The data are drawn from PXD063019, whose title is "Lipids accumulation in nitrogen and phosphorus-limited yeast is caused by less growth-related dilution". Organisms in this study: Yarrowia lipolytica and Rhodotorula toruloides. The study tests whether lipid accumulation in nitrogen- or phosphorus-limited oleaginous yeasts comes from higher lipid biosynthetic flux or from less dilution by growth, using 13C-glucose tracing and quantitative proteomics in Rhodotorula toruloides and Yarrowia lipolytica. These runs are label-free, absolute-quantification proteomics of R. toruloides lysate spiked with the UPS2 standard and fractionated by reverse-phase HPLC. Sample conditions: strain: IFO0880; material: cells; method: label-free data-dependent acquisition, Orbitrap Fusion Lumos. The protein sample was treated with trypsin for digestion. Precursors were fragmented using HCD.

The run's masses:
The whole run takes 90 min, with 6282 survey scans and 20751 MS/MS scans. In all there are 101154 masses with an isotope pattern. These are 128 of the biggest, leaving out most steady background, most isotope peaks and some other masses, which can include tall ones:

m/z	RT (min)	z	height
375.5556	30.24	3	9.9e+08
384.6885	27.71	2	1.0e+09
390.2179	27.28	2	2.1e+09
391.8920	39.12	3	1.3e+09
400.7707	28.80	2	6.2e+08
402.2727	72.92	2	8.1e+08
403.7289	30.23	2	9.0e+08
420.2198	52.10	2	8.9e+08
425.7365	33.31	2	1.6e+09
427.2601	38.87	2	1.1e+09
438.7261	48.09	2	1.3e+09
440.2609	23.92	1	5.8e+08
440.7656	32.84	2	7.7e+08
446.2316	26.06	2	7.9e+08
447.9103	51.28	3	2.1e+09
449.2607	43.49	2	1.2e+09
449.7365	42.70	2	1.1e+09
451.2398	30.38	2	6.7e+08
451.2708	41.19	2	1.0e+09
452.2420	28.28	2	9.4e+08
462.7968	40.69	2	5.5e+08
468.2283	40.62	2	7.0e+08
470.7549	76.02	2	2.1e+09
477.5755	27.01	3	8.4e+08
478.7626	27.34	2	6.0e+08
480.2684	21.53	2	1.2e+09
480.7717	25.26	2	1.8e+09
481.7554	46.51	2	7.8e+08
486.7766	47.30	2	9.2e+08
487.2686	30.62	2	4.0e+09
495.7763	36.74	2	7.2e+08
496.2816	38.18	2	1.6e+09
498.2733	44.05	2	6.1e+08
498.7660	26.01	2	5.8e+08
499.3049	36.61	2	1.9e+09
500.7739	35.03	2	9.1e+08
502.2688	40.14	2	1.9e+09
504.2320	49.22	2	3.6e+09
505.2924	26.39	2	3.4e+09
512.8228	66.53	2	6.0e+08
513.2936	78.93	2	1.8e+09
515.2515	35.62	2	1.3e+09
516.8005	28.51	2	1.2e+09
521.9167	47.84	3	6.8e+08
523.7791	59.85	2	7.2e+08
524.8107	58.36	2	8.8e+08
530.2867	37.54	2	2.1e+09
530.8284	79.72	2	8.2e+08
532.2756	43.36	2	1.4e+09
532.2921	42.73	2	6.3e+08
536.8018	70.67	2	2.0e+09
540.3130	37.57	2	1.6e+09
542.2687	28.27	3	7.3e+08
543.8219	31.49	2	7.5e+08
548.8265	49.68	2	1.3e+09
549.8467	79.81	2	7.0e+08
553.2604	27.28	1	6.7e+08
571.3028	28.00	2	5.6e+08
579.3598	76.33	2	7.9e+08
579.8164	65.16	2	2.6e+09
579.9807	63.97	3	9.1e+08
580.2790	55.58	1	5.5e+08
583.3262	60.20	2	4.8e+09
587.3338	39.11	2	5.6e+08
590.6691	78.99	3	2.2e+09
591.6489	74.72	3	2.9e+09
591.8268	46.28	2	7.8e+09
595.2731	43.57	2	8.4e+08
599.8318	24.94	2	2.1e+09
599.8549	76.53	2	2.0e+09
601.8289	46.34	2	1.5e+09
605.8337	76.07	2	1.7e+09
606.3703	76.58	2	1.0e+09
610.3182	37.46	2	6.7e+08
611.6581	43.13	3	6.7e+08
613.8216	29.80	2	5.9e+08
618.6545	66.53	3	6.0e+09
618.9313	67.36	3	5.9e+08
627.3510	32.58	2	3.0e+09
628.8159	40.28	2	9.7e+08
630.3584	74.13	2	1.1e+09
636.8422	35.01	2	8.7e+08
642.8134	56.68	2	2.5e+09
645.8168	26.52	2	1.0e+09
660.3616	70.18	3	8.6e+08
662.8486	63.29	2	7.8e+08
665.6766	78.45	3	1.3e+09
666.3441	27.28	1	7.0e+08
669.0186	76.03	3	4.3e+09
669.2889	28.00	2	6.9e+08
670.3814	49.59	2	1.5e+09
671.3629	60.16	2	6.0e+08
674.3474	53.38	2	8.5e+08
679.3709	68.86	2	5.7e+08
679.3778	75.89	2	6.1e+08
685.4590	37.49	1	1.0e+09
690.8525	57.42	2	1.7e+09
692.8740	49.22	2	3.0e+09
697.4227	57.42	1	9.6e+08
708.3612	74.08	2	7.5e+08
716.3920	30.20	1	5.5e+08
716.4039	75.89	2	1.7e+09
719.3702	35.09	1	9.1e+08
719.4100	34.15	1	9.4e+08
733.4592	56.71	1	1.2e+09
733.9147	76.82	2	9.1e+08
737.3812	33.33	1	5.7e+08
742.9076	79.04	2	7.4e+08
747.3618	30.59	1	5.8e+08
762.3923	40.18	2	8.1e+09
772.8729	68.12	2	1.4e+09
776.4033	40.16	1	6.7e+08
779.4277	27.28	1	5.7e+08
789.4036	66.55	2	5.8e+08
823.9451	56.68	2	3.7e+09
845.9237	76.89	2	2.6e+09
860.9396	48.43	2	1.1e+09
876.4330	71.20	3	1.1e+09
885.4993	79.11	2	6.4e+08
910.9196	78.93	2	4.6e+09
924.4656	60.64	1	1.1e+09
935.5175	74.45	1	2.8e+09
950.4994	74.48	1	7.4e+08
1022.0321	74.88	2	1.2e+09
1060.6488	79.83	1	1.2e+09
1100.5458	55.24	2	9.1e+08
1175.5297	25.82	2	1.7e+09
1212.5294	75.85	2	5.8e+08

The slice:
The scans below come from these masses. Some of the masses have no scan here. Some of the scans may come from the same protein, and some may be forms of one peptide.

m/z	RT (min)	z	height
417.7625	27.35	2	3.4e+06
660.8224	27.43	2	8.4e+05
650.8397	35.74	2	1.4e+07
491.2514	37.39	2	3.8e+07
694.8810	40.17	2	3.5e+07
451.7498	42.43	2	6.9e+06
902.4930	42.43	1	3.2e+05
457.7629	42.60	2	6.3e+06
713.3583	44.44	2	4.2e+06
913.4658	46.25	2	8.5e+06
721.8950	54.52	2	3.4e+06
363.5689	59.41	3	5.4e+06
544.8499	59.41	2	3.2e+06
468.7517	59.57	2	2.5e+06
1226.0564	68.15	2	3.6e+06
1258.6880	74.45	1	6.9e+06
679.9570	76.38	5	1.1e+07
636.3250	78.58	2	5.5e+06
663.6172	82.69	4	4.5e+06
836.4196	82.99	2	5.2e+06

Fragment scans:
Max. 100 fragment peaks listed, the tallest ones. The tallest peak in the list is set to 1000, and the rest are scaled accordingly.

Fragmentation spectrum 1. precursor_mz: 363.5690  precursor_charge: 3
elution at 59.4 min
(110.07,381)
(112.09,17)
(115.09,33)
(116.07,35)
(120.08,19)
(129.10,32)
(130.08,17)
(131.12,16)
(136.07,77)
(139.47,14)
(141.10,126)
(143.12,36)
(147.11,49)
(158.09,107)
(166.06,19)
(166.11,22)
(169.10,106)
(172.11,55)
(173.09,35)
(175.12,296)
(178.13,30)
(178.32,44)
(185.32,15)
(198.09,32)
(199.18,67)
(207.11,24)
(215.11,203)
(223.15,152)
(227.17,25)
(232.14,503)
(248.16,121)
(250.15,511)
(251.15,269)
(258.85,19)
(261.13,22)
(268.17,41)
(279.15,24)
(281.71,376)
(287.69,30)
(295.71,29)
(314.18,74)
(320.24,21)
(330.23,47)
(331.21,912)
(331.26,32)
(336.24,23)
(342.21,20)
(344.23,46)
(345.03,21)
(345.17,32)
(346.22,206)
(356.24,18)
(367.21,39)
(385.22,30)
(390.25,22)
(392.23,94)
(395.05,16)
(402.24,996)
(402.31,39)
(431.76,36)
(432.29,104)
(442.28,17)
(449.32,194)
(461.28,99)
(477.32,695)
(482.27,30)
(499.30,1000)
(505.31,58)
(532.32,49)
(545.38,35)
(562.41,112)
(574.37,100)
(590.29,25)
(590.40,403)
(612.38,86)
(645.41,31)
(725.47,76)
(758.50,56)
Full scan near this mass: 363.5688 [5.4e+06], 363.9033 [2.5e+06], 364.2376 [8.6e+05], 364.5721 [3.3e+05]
Peak identities: y1 +R (175.12) | y2 +G (232.14) | y3 +V (331.21) | y3++ (166.11) | y4 +A (402.24) | y5 +P (499.30) | y5++ (250.15) | y6 +L (612.38) | y7 +I (725.47) | y8++ +H (431.76) | b2 +LL (227.17) | b4 +HI (477.32) | b5 +L (590.40) | b5++ (295.71) | b6++ +P (344.23) | b7 +A (758.50) | y1-NH3 (158.09) | y2-NH3 (215.11) | y3-NH3 (314.18) | y4-NH3 (385.22) | y5-NH3 (482.27) | b3-H2O (346.22) | a2 (199.18) | a3 (336.24) | a4 (449.32) | a5 (562.41) | int PA-CO (141.10) | int PA (169.10) | int LH-CO (223.15) | int LH (251.15) | int PAV (268.17) | int HILP (461.28) | imm H (110.07) | imm R-NH3 (112.09)
Putative peptide: LLHILPAVGR
Posterior probability: 0.99
Also possible: none found
From: RRM domain-containing protein (AAT19DRAFT_10641, A0A2S9ZZD8)

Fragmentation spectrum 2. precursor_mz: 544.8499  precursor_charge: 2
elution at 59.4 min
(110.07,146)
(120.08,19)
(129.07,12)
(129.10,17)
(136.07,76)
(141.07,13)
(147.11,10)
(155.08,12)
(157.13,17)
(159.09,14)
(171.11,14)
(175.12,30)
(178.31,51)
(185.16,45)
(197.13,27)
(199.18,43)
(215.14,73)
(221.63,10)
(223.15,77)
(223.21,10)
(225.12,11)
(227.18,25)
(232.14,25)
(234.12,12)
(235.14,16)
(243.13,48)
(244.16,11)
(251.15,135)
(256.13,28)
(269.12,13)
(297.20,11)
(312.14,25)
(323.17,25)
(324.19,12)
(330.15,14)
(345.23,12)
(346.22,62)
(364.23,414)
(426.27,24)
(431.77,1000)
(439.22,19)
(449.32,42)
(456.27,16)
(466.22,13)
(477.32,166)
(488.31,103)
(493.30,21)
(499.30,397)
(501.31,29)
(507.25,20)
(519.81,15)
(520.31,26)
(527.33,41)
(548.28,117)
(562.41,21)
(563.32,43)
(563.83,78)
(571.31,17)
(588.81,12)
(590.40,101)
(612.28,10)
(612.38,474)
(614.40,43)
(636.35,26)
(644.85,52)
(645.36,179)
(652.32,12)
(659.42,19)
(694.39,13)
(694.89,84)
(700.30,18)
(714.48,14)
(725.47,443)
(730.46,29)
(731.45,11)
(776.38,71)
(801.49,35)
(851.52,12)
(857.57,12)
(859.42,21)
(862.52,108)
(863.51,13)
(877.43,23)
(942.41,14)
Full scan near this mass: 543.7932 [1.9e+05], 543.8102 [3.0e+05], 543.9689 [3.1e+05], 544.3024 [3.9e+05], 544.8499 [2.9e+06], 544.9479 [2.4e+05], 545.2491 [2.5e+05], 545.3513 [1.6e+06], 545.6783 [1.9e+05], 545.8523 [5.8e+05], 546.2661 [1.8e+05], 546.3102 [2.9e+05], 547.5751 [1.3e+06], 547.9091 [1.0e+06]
The same neutral mass as scan 1, at another charge and at about the same time. Recurring here: that scan's b4, b5, y1, y2, y5, y6, y7 and y8++.
Peak identities: y1 +R (175.12) | y2 +G (232.14) | y5 +PAV (499.30) | y6 +L (612.38) | y7 +I (725.47) | y8 +H (862.52) | y8++ (431.77) | y9++ +L (488.31) | b2 +LL (227.18) | b3 +H (364.23) | b4 +I (477.32) | b5 +L (590.40) | b3-H2O (346.22) | a2 (199.18) | a4 (449.32) | a5 (562.41) | int AV (171.11) | int LH-CO (223.15) | int LH (251.15) | imm H (110.07)
Putative peptide: LLHILPAVGR
Posterior probability: 0.99
Also possible: none found
From: RRM domain-containing protein (AAT19DRAFT_10641, A0A2S9ZZD8)

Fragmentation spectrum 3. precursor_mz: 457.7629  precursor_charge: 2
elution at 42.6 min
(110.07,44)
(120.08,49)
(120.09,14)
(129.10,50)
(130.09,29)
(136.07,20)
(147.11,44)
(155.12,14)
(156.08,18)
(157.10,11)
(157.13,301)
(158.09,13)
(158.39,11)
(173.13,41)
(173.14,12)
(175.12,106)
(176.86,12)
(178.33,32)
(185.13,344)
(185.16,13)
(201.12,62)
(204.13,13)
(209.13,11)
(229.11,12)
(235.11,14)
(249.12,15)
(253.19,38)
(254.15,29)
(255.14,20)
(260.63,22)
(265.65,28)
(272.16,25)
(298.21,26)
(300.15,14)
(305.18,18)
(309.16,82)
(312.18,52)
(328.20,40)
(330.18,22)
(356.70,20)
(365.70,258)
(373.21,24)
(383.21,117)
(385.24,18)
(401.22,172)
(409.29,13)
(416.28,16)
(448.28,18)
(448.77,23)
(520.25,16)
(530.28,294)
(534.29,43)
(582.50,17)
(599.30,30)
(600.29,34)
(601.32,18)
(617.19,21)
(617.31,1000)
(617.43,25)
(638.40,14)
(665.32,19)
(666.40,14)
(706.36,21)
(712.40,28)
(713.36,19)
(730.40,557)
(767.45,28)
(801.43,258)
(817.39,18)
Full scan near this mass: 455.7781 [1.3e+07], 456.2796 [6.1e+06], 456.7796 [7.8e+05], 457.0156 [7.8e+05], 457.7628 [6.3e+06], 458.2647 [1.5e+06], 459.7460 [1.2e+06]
Peak identities: y1 +R (175.12) | y2 +H (312.18) | y3 +A (383.21) | y4 +F (530.28) | y4++ (265.65) | y5 +S (617.31) | y5++ (309.16) | y6 +I (730.40) | y6++ (365.70) | y7 +A (801.43) | y7++ (401.22) | b2 +LA (185.13) | b3 +I (298.21) | b4 +S (385.24) | y1-NH3 (158.09) | y5-H2O (599.30) | y5-NH3 (600.29) | y6-H2O++ (356.70) | a2 (157.13) | int IS-CO (173.13) | int IS (201.12) | int SF (235.11) | int AIS-H2O (254.15) | int AIS (272.16) | imm H (110.07) | imm F (120.08)
Putative peptide: LAISFAHR
Posterior probability: 0.99
Also possible: none found
From: RRM domain-containing protein (AAT19DRAFT_10641, A0A2S9ZZD8)

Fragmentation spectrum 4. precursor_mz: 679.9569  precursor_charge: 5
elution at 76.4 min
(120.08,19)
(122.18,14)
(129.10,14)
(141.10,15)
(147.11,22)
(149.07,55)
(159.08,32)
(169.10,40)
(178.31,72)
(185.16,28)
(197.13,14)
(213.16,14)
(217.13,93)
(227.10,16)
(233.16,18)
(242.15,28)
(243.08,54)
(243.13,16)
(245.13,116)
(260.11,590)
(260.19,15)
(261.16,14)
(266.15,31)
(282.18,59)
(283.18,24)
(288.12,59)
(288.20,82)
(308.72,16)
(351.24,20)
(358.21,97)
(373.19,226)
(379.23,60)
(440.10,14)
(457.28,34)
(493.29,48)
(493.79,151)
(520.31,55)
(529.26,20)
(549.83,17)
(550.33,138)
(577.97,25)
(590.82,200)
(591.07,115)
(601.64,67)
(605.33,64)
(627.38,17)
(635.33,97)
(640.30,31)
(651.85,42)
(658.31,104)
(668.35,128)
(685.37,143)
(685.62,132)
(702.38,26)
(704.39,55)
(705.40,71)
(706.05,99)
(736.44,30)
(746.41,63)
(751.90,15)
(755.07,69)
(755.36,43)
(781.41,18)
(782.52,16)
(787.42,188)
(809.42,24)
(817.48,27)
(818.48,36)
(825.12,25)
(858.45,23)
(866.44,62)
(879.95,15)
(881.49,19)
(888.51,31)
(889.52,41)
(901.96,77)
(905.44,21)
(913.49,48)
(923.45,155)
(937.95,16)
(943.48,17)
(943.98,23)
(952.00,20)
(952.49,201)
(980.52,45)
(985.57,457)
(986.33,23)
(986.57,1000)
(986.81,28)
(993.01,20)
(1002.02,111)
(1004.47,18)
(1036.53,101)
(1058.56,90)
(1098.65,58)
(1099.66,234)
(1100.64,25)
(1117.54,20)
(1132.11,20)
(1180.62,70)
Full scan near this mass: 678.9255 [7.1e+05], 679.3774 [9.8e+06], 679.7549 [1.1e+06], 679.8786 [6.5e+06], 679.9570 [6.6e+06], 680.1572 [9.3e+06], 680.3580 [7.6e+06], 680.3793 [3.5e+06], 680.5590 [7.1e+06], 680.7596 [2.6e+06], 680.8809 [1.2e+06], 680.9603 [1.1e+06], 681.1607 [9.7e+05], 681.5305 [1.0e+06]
Peak identities: y1 +K (147.11) | y2 +L (260.19) | y4 +PY (520.31) | y6 +PE (746.41) | y8 +PH (980.52) | y11++ +HGK (651.85) | y12++ +T (702.38) | y13++ +V (751.90) | y14++ +D (809.42) | y15++ +N (866.44) | y15+++ (577.97) | y16++ +A (901.96) | y16+++ (601.64) | y17++ +T (952.49) | y17+++ (635.33) | y18++ +V (1002.02) | y18+++ (668.35) | y19++ +L (1058.56) | y19+++ (706.05) | y20++ +F (1132.11) | y20+++ (755.07) | y21++ +P (1180.62) | y21+++ (787.42) | y22+++ +L (825.12) | y25+++ +PPA (913.49) | b2 +TG (159.08) | b3 +E (288.12) | b6 +IGA (529.26) | b7 +E (658.31) | b8 +P (755.36) | b10 +PA (923.45) | b11 +L (1036.53) | y1-H2O (129.10) | y17-H2O++ (943.48) | y17-NH3++ (943.98) | y18-H2O++ (993.01) | b7-H2O (640.30) | b10-H2O (905.44) | int IGA (242.15) | int PPA (266.15) | int PAL (282.18) | int LPF (358.21) | int PPAL (379.23) | int PFLV (457.28) | imm F (120.08)
Putative peptide: TGEIGAEPPALPFLVTANDVTHGKPHPEPYLK
Posterior probability: 0.99
Also possible: none found
From: BY PROTMAP: gi|472581710|gb|EMS19433.1| 2-deoxyglucose-6-phosphatase [Rhodosporidium toruloides NP11] gi|647398326|emb|CDR42130.1| RHTO0S06e10154g1_1 [Rhodosporidium toruloides] (FGENESH: predicted gene_3.586, A0A0K3C990)
Probably co-isolated: MQLPAIVTTDLR/2 at m/z 679.38, with b2 (260.11) | y2 (288.20) | b3 (373.19) | y5 (605.33) | y6 (704.39) | y7 (817.48) | y9 (985.57) | y10 (1098.65)

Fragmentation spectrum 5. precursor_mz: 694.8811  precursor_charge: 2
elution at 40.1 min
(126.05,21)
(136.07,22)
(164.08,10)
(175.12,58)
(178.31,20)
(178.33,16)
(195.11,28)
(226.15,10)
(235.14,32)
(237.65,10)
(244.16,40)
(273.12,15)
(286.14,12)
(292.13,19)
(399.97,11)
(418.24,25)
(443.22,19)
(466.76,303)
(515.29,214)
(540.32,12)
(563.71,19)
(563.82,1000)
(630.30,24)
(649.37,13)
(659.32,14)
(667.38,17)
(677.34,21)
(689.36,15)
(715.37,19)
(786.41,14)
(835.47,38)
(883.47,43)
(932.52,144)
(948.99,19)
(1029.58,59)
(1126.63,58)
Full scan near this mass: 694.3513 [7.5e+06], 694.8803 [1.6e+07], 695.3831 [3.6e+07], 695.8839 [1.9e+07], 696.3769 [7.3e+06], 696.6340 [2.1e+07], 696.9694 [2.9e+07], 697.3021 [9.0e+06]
Peak identities: y2 +PK (244.16) | y7 (667.38) | y9 +PA (835.47) | y9++ (418.24) | y10 +P (932.52) | y10++ (466.76) | y11 +P (1029.58) | y11++ (515.29) | y12 +P (1126.63) | y12++ (563.82) | y2-H2O (226.15) | y7-H2O (649.37) | a2 (235.14) | int PP (195.11) | imm Y (136.07)
Putative peptide: YVPPPPAPSAPAPK
Posterior probability: 0.90
Also possible: none found
From: Cation efflux protein transmembrane domain-containing protein (FGENESH: predicted gene_5.408, A0A0K3CEK9)

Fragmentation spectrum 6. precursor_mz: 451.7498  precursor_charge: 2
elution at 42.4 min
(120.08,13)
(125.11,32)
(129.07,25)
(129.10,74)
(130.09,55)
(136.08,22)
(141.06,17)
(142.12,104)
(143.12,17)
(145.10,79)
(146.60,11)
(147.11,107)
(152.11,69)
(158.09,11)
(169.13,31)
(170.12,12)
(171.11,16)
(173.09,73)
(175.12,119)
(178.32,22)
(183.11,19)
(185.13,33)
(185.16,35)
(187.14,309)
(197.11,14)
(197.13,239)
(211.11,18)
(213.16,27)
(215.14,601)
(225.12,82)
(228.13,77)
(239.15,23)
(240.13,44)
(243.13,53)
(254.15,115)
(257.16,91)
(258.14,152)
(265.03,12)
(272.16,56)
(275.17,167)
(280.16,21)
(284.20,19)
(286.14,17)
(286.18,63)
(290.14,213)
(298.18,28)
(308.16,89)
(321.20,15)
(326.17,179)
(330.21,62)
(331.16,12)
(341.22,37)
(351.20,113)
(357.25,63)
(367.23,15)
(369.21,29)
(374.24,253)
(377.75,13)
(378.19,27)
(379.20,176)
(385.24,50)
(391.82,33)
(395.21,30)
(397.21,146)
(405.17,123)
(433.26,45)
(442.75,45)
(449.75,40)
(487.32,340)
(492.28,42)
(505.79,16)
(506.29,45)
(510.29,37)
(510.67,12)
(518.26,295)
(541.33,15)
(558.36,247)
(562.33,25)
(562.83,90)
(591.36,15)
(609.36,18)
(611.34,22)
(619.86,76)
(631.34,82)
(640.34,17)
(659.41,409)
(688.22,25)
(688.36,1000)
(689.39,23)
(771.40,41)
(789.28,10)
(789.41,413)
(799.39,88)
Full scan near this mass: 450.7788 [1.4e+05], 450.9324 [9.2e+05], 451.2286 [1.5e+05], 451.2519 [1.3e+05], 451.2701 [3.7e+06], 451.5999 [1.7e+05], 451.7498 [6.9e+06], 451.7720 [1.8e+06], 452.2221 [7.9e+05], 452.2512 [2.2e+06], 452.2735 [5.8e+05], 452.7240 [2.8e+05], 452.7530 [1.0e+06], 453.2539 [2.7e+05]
Peak identities: y1 +R (175.12) | y2 +D (290.14) | y3 +D (405.17) | y4 +I (518.26) | y5 +L (631.34) | y6 +G (688.36) | y7 +T (789.41) | y7++ (395.21) | b2 +LT (215.14) | b3 +G (272.16) | b4 +L (385.24) | y1-NH3 (158.09) | y7-H2O (771.40) | b2-H2O (197.13) | b3-H2O (254.15) | b4-H2O (367.23) | a2 (187.14) | a4 (357.25) | precursor-H2O++ (442.75) | int GL-CO (143.12) | int GL (171.11) | int GLI (284.20)
Putative peptide: LTGLIDDR
Posterior probability: 0.99
Also possible: none found
From: Cation efflux protein transmembrane domain-containing protein (FGENESH: predicted gene_5.408, A0A0K3CEK9)

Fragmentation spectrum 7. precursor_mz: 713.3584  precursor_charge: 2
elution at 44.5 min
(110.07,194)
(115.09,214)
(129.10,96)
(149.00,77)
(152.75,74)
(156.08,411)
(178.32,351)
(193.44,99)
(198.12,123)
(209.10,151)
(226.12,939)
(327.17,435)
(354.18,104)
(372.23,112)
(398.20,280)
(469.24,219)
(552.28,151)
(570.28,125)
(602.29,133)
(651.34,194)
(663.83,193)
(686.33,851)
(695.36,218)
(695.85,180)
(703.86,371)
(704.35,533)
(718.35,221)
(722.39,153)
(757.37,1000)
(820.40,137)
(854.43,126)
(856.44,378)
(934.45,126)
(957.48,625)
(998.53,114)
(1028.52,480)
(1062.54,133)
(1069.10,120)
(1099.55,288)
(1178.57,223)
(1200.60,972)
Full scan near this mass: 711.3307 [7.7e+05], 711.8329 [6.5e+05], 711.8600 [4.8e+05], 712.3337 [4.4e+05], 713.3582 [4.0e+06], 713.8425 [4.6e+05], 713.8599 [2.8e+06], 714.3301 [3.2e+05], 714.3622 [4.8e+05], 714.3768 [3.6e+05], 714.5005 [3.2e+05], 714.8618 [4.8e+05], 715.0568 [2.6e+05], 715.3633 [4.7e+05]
Peak identities: y1 +H (156.08) | y6 (686.33) | y7 +A (757.37) | y8 +V (856.44) | y9 +T (957.48) | y10 +A (1028.52) | y11 +A (1099.55) | y12 +T (1200.60) | b2 +PQ (226.12) | b3 +T (327.17) | b4 +A (398.20) | b5 +A (469.24) | b6 +T (570.28) | y2-H2O (209.10) | b6-H2O (552.28) | b7-H2O (651.34) | b8-H2O (722.39) | a2 (198.12) | precursor-H2O++ (704.35) | imm H (110.07)
Putative peptide: PQTAATVAPFSQAH
Posterior probability: 0.99
Also possible: none found
From: NADH dehydrogenase [ubiquinone] 1 beta subcomplex subunit 9 (FGENESH: predicted gene_12.222, A0A061ATK7)

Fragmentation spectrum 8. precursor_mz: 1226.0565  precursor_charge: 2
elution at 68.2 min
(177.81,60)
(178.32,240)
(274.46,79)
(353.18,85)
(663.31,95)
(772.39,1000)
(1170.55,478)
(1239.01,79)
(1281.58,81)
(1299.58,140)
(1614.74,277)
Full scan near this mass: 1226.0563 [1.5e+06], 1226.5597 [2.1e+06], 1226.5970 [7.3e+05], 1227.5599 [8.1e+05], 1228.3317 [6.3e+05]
Peak identities: y8 (772.39) | y11 +PWD (1170.55) | y12 +E (1299.58) | y15 +PAF (1614.74) | b6 (663.31) | b12 (1281.58) | b4-H2O (353.18)
Putative peptide: EVAAYESSPAFEPWDPPSASSAR
Posterior probability: 0.60
Also possible: something else - 0.40
From: WLM domain-domain containing protein (FGENESH: predicted gene_2.175, A0A0K3C9E3), if the peptide is right

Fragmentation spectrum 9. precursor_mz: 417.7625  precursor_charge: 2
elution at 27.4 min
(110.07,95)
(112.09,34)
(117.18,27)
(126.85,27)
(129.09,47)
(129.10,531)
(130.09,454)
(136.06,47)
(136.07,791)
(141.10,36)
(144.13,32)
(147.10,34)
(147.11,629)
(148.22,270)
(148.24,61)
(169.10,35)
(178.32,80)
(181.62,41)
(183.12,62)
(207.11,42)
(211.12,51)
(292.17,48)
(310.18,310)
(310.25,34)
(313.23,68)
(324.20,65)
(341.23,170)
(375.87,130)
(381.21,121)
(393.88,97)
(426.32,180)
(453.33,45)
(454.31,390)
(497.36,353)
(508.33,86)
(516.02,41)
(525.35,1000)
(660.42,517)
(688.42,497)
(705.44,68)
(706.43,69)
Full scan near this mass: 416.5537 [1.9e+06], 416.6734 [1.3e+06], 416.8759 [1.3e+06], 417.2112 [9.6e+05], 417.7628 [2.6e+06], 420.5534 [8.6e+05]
Peak identities: y1 +K (147.11) | y2 +Y (310.18) | y3 +A (381.21) | b3 +RAL (341.23) | b4 +I (454.31) | b5 +A (525.35) | b6 +Y (688.42) | y1-H2O (129.10) | y1-NH3 (130.09) | y2-H2O (292.17) | b2-NH3 (211.12) | b3-NH3 (324.20) | b5-NH3 (508.33) | a3 (313.23) | a4 (426.32) | a5 (497.36) | a6 (660.42) | imm R-NH3 (112.09) | imm Y (136.07)
Putative peptide: RALIAYK
Posterior probability: 0.60
Also possible: something else - 0.40
From: VMP4 protein (FGENESH: predicted gene_5.35, A0A0K3CA49), if the peptide is right

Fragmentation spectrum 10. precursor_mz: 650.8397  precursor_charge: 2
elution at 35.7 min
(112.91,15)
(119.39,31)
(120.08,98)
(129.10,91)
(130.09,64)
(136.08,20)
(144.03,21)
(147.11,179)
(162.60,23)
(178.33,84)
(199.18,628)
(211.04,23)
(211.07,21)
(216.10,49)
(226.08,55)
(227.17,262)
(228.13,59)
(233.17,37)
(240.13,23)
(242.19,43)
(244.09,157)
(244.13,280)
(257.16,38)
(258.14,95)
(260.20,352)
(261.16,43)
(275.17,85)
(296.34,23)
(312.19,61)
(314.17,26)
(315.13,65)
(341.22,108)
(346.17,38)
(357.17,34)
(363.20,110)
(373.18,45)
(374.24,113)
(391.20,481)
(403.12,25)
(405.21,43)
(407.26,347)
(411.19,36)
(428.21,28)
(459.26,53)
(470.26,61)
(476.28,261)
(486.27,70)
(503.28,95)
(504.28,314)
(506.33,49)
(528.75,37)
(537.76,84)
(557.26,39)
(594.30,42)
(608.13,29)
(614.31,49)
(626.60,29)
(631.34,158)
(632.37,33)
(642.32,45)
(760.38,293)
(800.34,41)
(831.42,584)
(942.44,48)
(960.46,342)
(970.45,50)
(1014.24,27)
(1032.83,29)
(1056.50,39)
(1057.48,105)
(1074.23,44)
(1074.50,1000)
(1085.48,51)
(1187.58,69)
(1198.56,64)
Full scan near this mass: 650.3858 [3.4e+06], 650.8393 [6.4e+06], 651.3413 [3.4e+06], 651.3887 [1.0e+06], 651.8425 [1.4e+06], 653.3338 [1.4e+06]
Peak identities: y1 +K (147.11) | y2 +Q (275.17) | y3 +V (374.24) | y4 +E (503.28) | y5 +Q (631.34) | y6 +E (760.38) | y7 +A (831.42) | y8 +E (960.46) | y9 +N (1074.50) | y9++ (537.76) | y10 +L (1187.58) | y10++ (594.30) | b2 +LL (227.17) | b3 +N (341.22) | b4 +E (470.26) | y1-H2O (129.10) | y1-NH3 (130.09) | y2-H2O (257.16) | y2-NH3 (258.14) | y5-NH3 (614.31) | y8-H2O (942.44) | y9-H2O (1056.50) | y9-NH3 (1057.48) | y9-H2O++ (528.75) | a2 (199.18) | precursor-NH3++ (642.32) | int NE-CO (216.10) | int NE-H2O (226.08) | int LN (228.13) | int NE (244.09) | int NEA (315.13) | int LNE (357.17) | int LNEA (428.21)
Putative peptide: LLNEAEQEVQK
Posterior probability: 0.99
Also possible: none found
From: NADH dehydrogenase [ubiquinone] 1 beta subcomplex subunit 9 (FGENESH: predicted gene_12.222, A0A061ATK7)

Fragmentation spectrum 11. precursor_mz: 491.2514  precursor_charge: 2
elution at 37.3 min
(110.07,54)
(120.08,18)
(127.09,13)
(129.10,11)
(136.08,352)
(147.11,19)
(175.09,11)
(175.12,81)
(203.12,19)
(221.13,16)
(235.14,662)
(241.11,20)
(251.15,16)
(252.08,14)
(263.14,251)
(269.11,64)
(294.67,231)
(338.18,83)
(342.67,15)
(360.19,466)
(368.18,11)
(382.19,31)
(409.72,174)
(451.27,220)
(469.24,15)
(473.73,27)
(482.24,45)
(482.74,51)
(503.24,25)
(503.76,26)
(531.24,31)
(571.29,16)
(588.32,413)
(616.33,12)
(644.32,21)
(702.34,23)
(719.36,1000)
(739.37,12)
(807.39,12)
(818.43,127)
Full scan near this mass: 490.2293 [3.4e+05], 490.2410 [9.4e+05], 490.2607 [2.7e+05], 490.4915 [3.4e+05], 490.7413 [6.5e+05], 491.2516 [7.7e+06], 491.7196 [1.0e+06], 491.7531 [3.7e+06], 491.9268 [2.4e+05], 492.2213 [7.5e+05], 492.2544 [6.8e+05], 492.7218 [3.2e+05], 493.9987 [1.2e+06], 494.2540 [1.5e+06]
Peak identities: y1 +R (175.12) | y2 +Y (338.18) | y3 +L (451.27) | y4 +H (588.32) | y4++ (294.67) | y5 +M (719.36) | y5++ (360.19) | y6 +V (818.43) | y6++ (409.72) | b2 +YV (263.14) | b4 +MH (531.24) | b5 +L (644.32) | b6 +Y (807.39) | y4-NH3 (571.29) | y5-NH3 (702.34) | a2 (235.14) | a4 (503.24) | a5 (616.33) | precursor-NH3++ (482.74) | int MH-CO (241.11) | int HL (251.15) | int MH (269.11) | int VMH (368.18) | int MHL (382.19) | imm H (110.07) | imm Y (136.08)
Putative peptide: YVMHLYR
Posterior probability: 0.99
Also possible: none found
From: NADH dehydrogenase [ubiquinone] 1 beta subcomplex subunit 9 (FGENESH: predicted gene_12.222, A0A061ATK7)

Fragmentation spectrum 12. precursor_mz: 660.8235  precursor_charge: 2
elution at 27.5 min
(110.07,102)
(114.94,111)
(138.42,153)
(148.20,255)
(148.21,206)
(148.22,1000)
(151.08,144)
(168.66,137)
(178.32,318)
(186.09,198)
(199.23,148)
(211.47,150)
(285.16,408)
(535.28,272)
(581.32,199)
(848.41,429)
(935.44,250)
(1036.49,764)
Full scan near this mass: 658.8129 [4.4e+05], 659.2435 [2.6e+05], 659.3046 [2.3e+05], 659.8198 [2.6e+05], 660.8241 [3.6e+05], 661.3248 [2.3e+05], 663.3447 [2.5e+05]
Peak identities: y4 (535.28) | y7 +PTD (848.41) | y8 +S (935.44) | y9 +T (1036.49) | b2 +NA (186.09) | b3 +V (285.16)
Putative peptide: NAVTSPTDPQYK
Posterior probability: 0.90
Also possible: none found
From: RHTO0S09e06128g1_1 (RHTO0S_09e06128g, A0A061B514)

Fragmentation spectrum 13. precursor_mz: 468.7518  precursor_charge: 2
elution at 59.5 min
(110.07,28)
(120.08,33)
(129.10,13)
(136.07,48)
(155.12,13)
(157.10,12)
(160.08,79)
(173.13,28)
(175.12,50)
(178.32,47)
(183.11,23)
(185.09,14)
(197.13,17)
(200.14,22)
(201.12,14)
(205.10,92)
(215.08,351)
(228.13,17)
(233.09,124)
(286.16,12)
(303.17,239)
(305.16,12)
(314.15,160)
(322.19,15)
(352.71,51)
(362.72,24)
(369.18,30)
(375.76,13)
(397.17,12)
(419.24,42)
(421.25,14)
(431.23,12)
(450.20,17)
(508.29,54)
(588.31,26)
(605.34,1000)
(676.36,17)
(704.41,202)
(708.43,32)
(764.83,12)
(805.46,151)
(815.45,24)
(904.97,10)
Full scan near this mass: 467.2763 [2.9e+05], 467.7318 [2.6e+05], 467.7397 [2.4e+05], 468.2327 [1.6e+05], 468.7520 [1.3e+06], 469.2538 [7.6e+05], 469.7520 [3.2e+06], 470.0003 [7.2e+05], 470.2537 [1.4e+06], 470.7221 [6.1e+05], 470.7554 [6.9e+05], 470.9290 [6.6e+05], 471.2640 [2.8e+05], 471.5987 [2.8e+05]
Peak identities: y1 +R (175.12) | y2 +F (322.19) | y3 +V (421.25) | y4 +S (508.29) | y5 +P (605.34) | y5++ (303.17) | y6 +V (704.41) | y6++ (352.71) | y7 +T (805.46) | b2 +MT (233.09) | y2-NH3 (305.16) | y5-NH3 (588.31) | b2-H2O (215.08) | b3-H2O (314.15) | a2 (205.10) | int PS-CO (157.10) | int TV-CO (173.13) | int TV-H2O (183.11) | int PS (185.09) | int VP (197.13) | int TV (201.12) | int PSVF (431.23) | imm F (120.08)
Putative peptide: MTVPSVFR
Posterior probability: 0.99
Also possible: none found
From: BY PROTMAP: gi|472583726|gb|EMS21350.1| mitochondrial carrier protein, family 25 [Rhodosporidium toruloides NP11] gi|647403222|emb|CDR49364.1| RHTO0S26e00254g1_1 [Rhodosporidium toruloides] (FGENESH: predicted gene_4.140, A0A0K3CC76)

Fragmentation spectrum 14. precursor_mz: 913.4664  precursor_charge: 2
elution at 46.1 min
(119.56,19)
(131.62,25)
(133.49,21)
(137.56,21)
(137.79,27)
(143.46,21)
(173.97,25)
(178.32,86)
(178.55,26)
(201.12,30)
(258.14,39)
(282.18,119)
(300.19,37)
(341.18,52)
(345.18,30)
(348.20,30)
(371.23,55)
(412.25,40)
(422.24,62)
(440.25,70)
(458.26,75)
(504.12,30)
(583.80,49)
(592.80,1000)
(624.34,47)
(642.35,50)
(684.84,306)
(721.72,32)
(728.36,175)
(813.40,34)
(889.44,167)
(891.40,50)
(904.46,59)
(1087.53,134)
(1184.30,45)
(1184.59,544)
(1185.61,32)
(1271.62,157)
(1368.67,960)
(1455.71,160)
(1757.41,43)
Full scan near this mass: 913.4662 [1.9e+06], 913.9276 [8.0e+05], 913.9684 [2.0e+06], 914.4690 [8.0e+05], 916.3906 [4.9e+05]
Peak identities: y9 (889.44) | y11 +PT (1087.53) | y12 +P (1184.59) | y12++ (592.80) | y13 +S (1271.62) | y14 +P (1368.67) | y14++ (684.84) | y15 +S (1455.71) | y15++ (728.36) | y17++ +VA (813.40) | b2 +LS (201.12) | b3 +V (300.19) | b4 +A (371.23) | b5 +S (458.26) | b7 +PS (642.35) | y12-H2O++ (583.80) | b3-H2O (282.18) | b5-H2O (440.25) | b7-H2O (624.34) | precursor-H2O++ (904.46) | int SVA (258.14) | int SVAS (345.18)
Putative peptide: LSVASPSPPTPTEASGATR
Posterior probability: 0.90
Also possible: none found
From: VMP4 protein (FGENESH: predicted gene_5.35, A0A0K3CA49)

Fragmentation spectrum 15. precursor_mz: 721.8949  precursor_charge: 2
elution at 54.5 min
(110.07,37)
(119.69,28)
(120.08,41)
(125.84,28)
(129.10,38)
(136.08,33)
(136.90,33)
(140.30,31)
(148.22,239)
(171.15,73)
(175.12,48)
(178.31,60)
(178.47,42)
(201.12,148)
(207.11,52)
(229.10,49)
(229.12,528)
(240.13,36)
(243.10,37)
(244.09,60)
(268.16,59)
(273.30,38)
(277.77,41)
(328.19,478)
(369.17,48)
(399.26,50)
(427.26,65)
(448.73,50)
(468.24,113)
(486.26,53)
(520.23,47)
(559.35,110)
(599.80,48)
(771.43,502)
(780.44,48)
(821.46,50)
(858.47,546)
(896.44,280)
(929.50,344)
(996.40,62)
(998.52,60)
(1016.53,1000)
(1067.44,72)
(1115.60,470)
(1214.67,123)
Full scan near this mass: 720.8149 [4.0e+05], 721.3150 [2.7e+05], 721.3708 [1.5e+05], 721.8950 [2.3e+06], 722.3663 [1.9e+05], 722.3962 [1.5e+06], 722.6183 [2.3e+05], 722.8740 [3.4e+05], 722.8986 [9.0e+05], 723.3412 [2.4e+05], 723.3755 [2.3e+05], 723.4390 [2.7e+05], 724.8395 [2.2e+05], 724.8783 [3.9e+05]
Peak identities: y1 +R (175.12) | y5 (559.35) | y7 +PD (771.43) | y8 +S (858.47) | y9 +A (929.50) | y10 +S (1016.53) | y11 +V (1115.60) | y12 +V (1214.67) | b2 +VE (229.12) | b3 +V (328.19) | b4 +V (427.26) | y10-H2O (998.52) | a2 (201.12) | a4 (399.26)
Putative peptide: VEVVSASPDAVTLR
Posterior probability: 0.99
Also possible: none found
From: BY PROTMAP: gi|472581710|gb|EMS19433.1| 2-deoxyglucose-6-phosphatase [Rhodosporidium toruloides NP11] gi|647398326|emb|CDR42130.1| RHTO0S06e10154g1_1 [Rhodosporidium toruloides] (FGENESH: predicted gene_3.586, A0A0K3C990)

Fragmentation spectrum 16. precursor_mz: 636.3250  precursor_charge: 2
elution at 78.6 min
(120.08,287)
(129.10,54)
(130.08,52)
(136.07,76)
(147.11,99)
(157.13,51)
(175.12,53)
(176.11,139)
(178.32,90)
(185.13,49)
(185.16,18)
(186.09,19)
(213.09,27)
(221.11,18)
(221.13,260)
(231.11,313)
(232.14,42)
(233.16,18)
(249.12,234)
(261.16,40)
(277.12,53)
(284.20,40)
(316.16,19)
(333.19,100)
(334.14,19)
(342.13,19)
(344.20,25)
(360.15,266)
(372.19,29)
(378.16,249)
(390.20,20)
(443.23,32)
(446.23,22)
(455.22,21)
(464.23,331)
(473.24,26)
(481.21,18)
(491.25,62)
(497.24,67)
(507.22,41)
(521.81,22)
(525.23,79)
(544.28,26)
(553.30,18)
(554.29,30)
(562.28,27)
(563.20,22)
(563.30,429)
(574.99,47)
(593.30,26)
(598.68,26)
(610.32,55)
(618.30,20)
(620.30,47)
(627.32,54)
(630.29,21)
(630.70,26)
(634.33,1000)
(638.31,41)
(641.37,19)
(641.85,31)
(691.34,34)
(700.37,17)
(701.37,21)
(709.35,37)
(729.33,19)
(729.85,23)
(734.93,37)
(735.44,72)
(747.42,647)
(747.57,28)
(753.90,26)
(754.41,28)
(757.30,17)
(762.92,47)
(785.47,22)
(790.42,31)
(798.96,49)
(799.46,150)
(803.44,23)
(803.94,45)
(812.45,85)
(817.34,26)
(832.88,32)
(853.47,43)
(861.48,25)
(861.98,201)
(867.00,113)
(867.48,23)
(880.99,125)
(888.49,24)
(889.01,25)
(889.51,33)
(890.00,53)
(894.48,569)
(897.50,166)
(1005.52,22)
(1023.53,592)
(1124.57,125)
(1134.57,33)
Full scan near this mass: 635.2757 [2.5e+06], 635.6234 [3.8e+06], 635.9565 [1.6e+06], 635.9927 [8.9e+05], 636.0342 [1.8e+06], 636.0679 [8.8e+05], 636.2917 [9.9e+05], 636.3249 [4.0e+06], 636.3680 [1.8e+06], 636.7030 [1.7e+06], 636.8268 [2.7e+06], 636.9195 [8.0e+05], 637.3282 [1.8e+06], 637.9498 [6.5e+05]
Peak identities: y1 +R (175.12) | y2 +G (232.14) | y3 +T (333.19) | y4 +M (464.23) | y5 +V (563.30) | y6 +A (634.33) | y7 +L (747.42) | y8 +F (894.48) | y9 +E (1023.53) | y10 +T (1124.57) | b2 +FT (249.12) | b3 +E (378.16) | b4 +F (525.23) | b5 +L (638.31) | b6 +A (709.35) | y3-NH3 (316.16) | y9-H2O (1005.52) | b2-H2O (231.11) | b3-H2O (360.15) | b4-H2O (507.22) | b5-H2O (620.30) | b6-H2O (691.34) | a2 (221.13) | a4 (497.24) | a5 (610.32) | precursor-H2O++ (627.32) | int LA-CO (157.13) | int LA (185.13) | int FL-CO (233.16) | int FL (261.16) | int EF (277.12) | int LAV (284.20) | int EFL-H2O (372.19) | int EFL (390.20) | int TEFL (491.25) | imm F (120.08)
Putative peptide: FTEFLAVMTGR
Posterior probability: 0.99
Also possible: none found
From: RRM domain-containing protein (AAT19DRAFT_10641, A0A2S9ZZD8)

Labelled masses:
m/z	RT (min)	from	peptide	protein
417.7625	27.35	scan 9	RALIAYK (uncertain)	VMP4 protein (A0A0K3CA49), if the peptide is right
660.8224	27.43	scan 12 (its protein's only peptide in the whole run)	NAVTSPTDPQYK	RHTO0S09e06128g1_1 (A0A061B514) (rests on one peptide)
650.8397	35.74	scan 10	LLNEAEQEVQK	NADH dehydrogenase [ubiquinone] 1 beta subcomplex subunit 9 (A0A061ATK7)
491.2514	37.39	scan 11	YVMHLYR	NADH dehydrogenase [ubiquinone] 1 beta subcomplex subunit 9 (A0A061ATK7)
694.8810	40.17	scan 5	YVPPPPAPSAPAPK	Cation efflux protein transmembrane domain-containing protein (A0A0K3CEK9)
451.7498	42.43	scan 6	LTGLIDDR	Cation efflux protein transmembrane domain-containing protein (A0A0K3CEK9)
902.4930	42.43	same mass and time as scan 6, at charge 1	LTGLIDDR	Cation efflux protein transmembrane domain-containing protein (A0A0K3CEK9)
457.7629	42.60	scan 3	LAISFAHR	RRM domain-containing protein (A0A2S9ZZD8)
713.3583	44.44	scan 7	PQTAATVAPFSQAH	NADH dehydrogenase [ubiquinone] 1 beta subcomplex subunit 9 (A0A061ATK7)
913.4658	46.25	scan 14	LSVASPSPPTPTEASGATR	VMP4 protein (A0A0K3CA49)
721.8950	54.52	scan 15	VEVVSASPDAVTLR	BY PROTMAP: gi|472581710|gb|EMS19433.1| 2-deoxyglucose-6-phosphatase [Rhodosporidium toruloides NP11] gi|647398326|emb|CDR42130.1| RHTO0S06e10154g1_1 [Rhodosporidium toruloides] (A0A0K3C990)
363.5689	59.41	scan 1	LLHILPAVGR	RRM domain-containing protein (A0A2S9ZZD8)
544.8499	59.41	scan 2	LLHILPAVGR	RRM domain-containing protein (A0A2S9ZZD8)
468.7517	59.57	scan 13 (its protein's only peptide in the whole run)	MTVPSVFR	BY PROTMAP: gi|472583726|gb|EMS21350.1| mitochondrial carrier protein, family 25 [Rhodosporidium toruloides NP11] gi|647403222|emb|CDR49364.1| RHTO0S26e00254g1_1 [Rhodosporidium toruloides] (A0A0K3CC76) (rests on one peptide)
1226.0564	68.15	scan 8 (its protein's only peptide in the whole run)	EVAAYESSPAFEPWDPPSASSAR (uncertain)	WLM domain-domain containing protein (A0A0K3C9E3), if the peptide is right (rests on one peptide)
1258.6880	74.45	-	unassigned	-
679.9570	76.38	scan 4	TGEIGAEPPALPFLVTANDVTHGKPHPEPYLK	BY PROTMAP: gi|472581710|gb|EMS19433.1| 2-deoxyglucose-6-phosphatase [Rhodosporidium toruloides NP11] gi|647398326|emb|CDR42130.1| RHTO0S06e10154g1_1 [Rhodosporidium toruloides] (A0A0K3C990)
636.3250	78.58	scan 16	FTEFLAVMTGR	RRM domain-containing protein (A0A2S9ZZD8)
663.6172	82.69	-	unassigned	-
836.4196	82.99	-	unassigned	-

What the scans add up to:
- Scans 1, 2, 3 and 16: 3 peptides of RRM domain-containing protein (AAT19DRAFT_10641, A0A2S9ZZD8). These scans cover residues 141-151, 378-387 and 683-690 of its 822 residues.
- Scans 4 and 15: 2 peptides of BY PROTMAP: gi|472581710|gb|EMS19433.1| 2-deoxyglucose-6-phosphatase [Rhodosporidium toruloides NP11] gi|647398326|emb|CDR42130.1| RHTO0S06e10154g1_1 [Rhodosporidium toruloides] (FGENESH: predicted gene_3.586, A0A0K3C990). These scans cover residues 137-168 and 233-246 of its 262 residues.
- Scans 5 and 6: 2 peptides of Cation efflux protein transmembrane domain-containing protein (FGENESH: predicted gene_5.408, A0A0K3CEK9). These scans cover residues 133-140 and 495-508 of its 1212 residues.
- Scans 7, 10 and 11: 3 peptides of NADH dehydrogenase [ubiquinone] 1 beta subcomplex subunit 9 (FGENESH: predicted gene_12.222, A0A061ATK7). These scans cover residues 2-15, 18-24 and 66-76 of its 120 residues.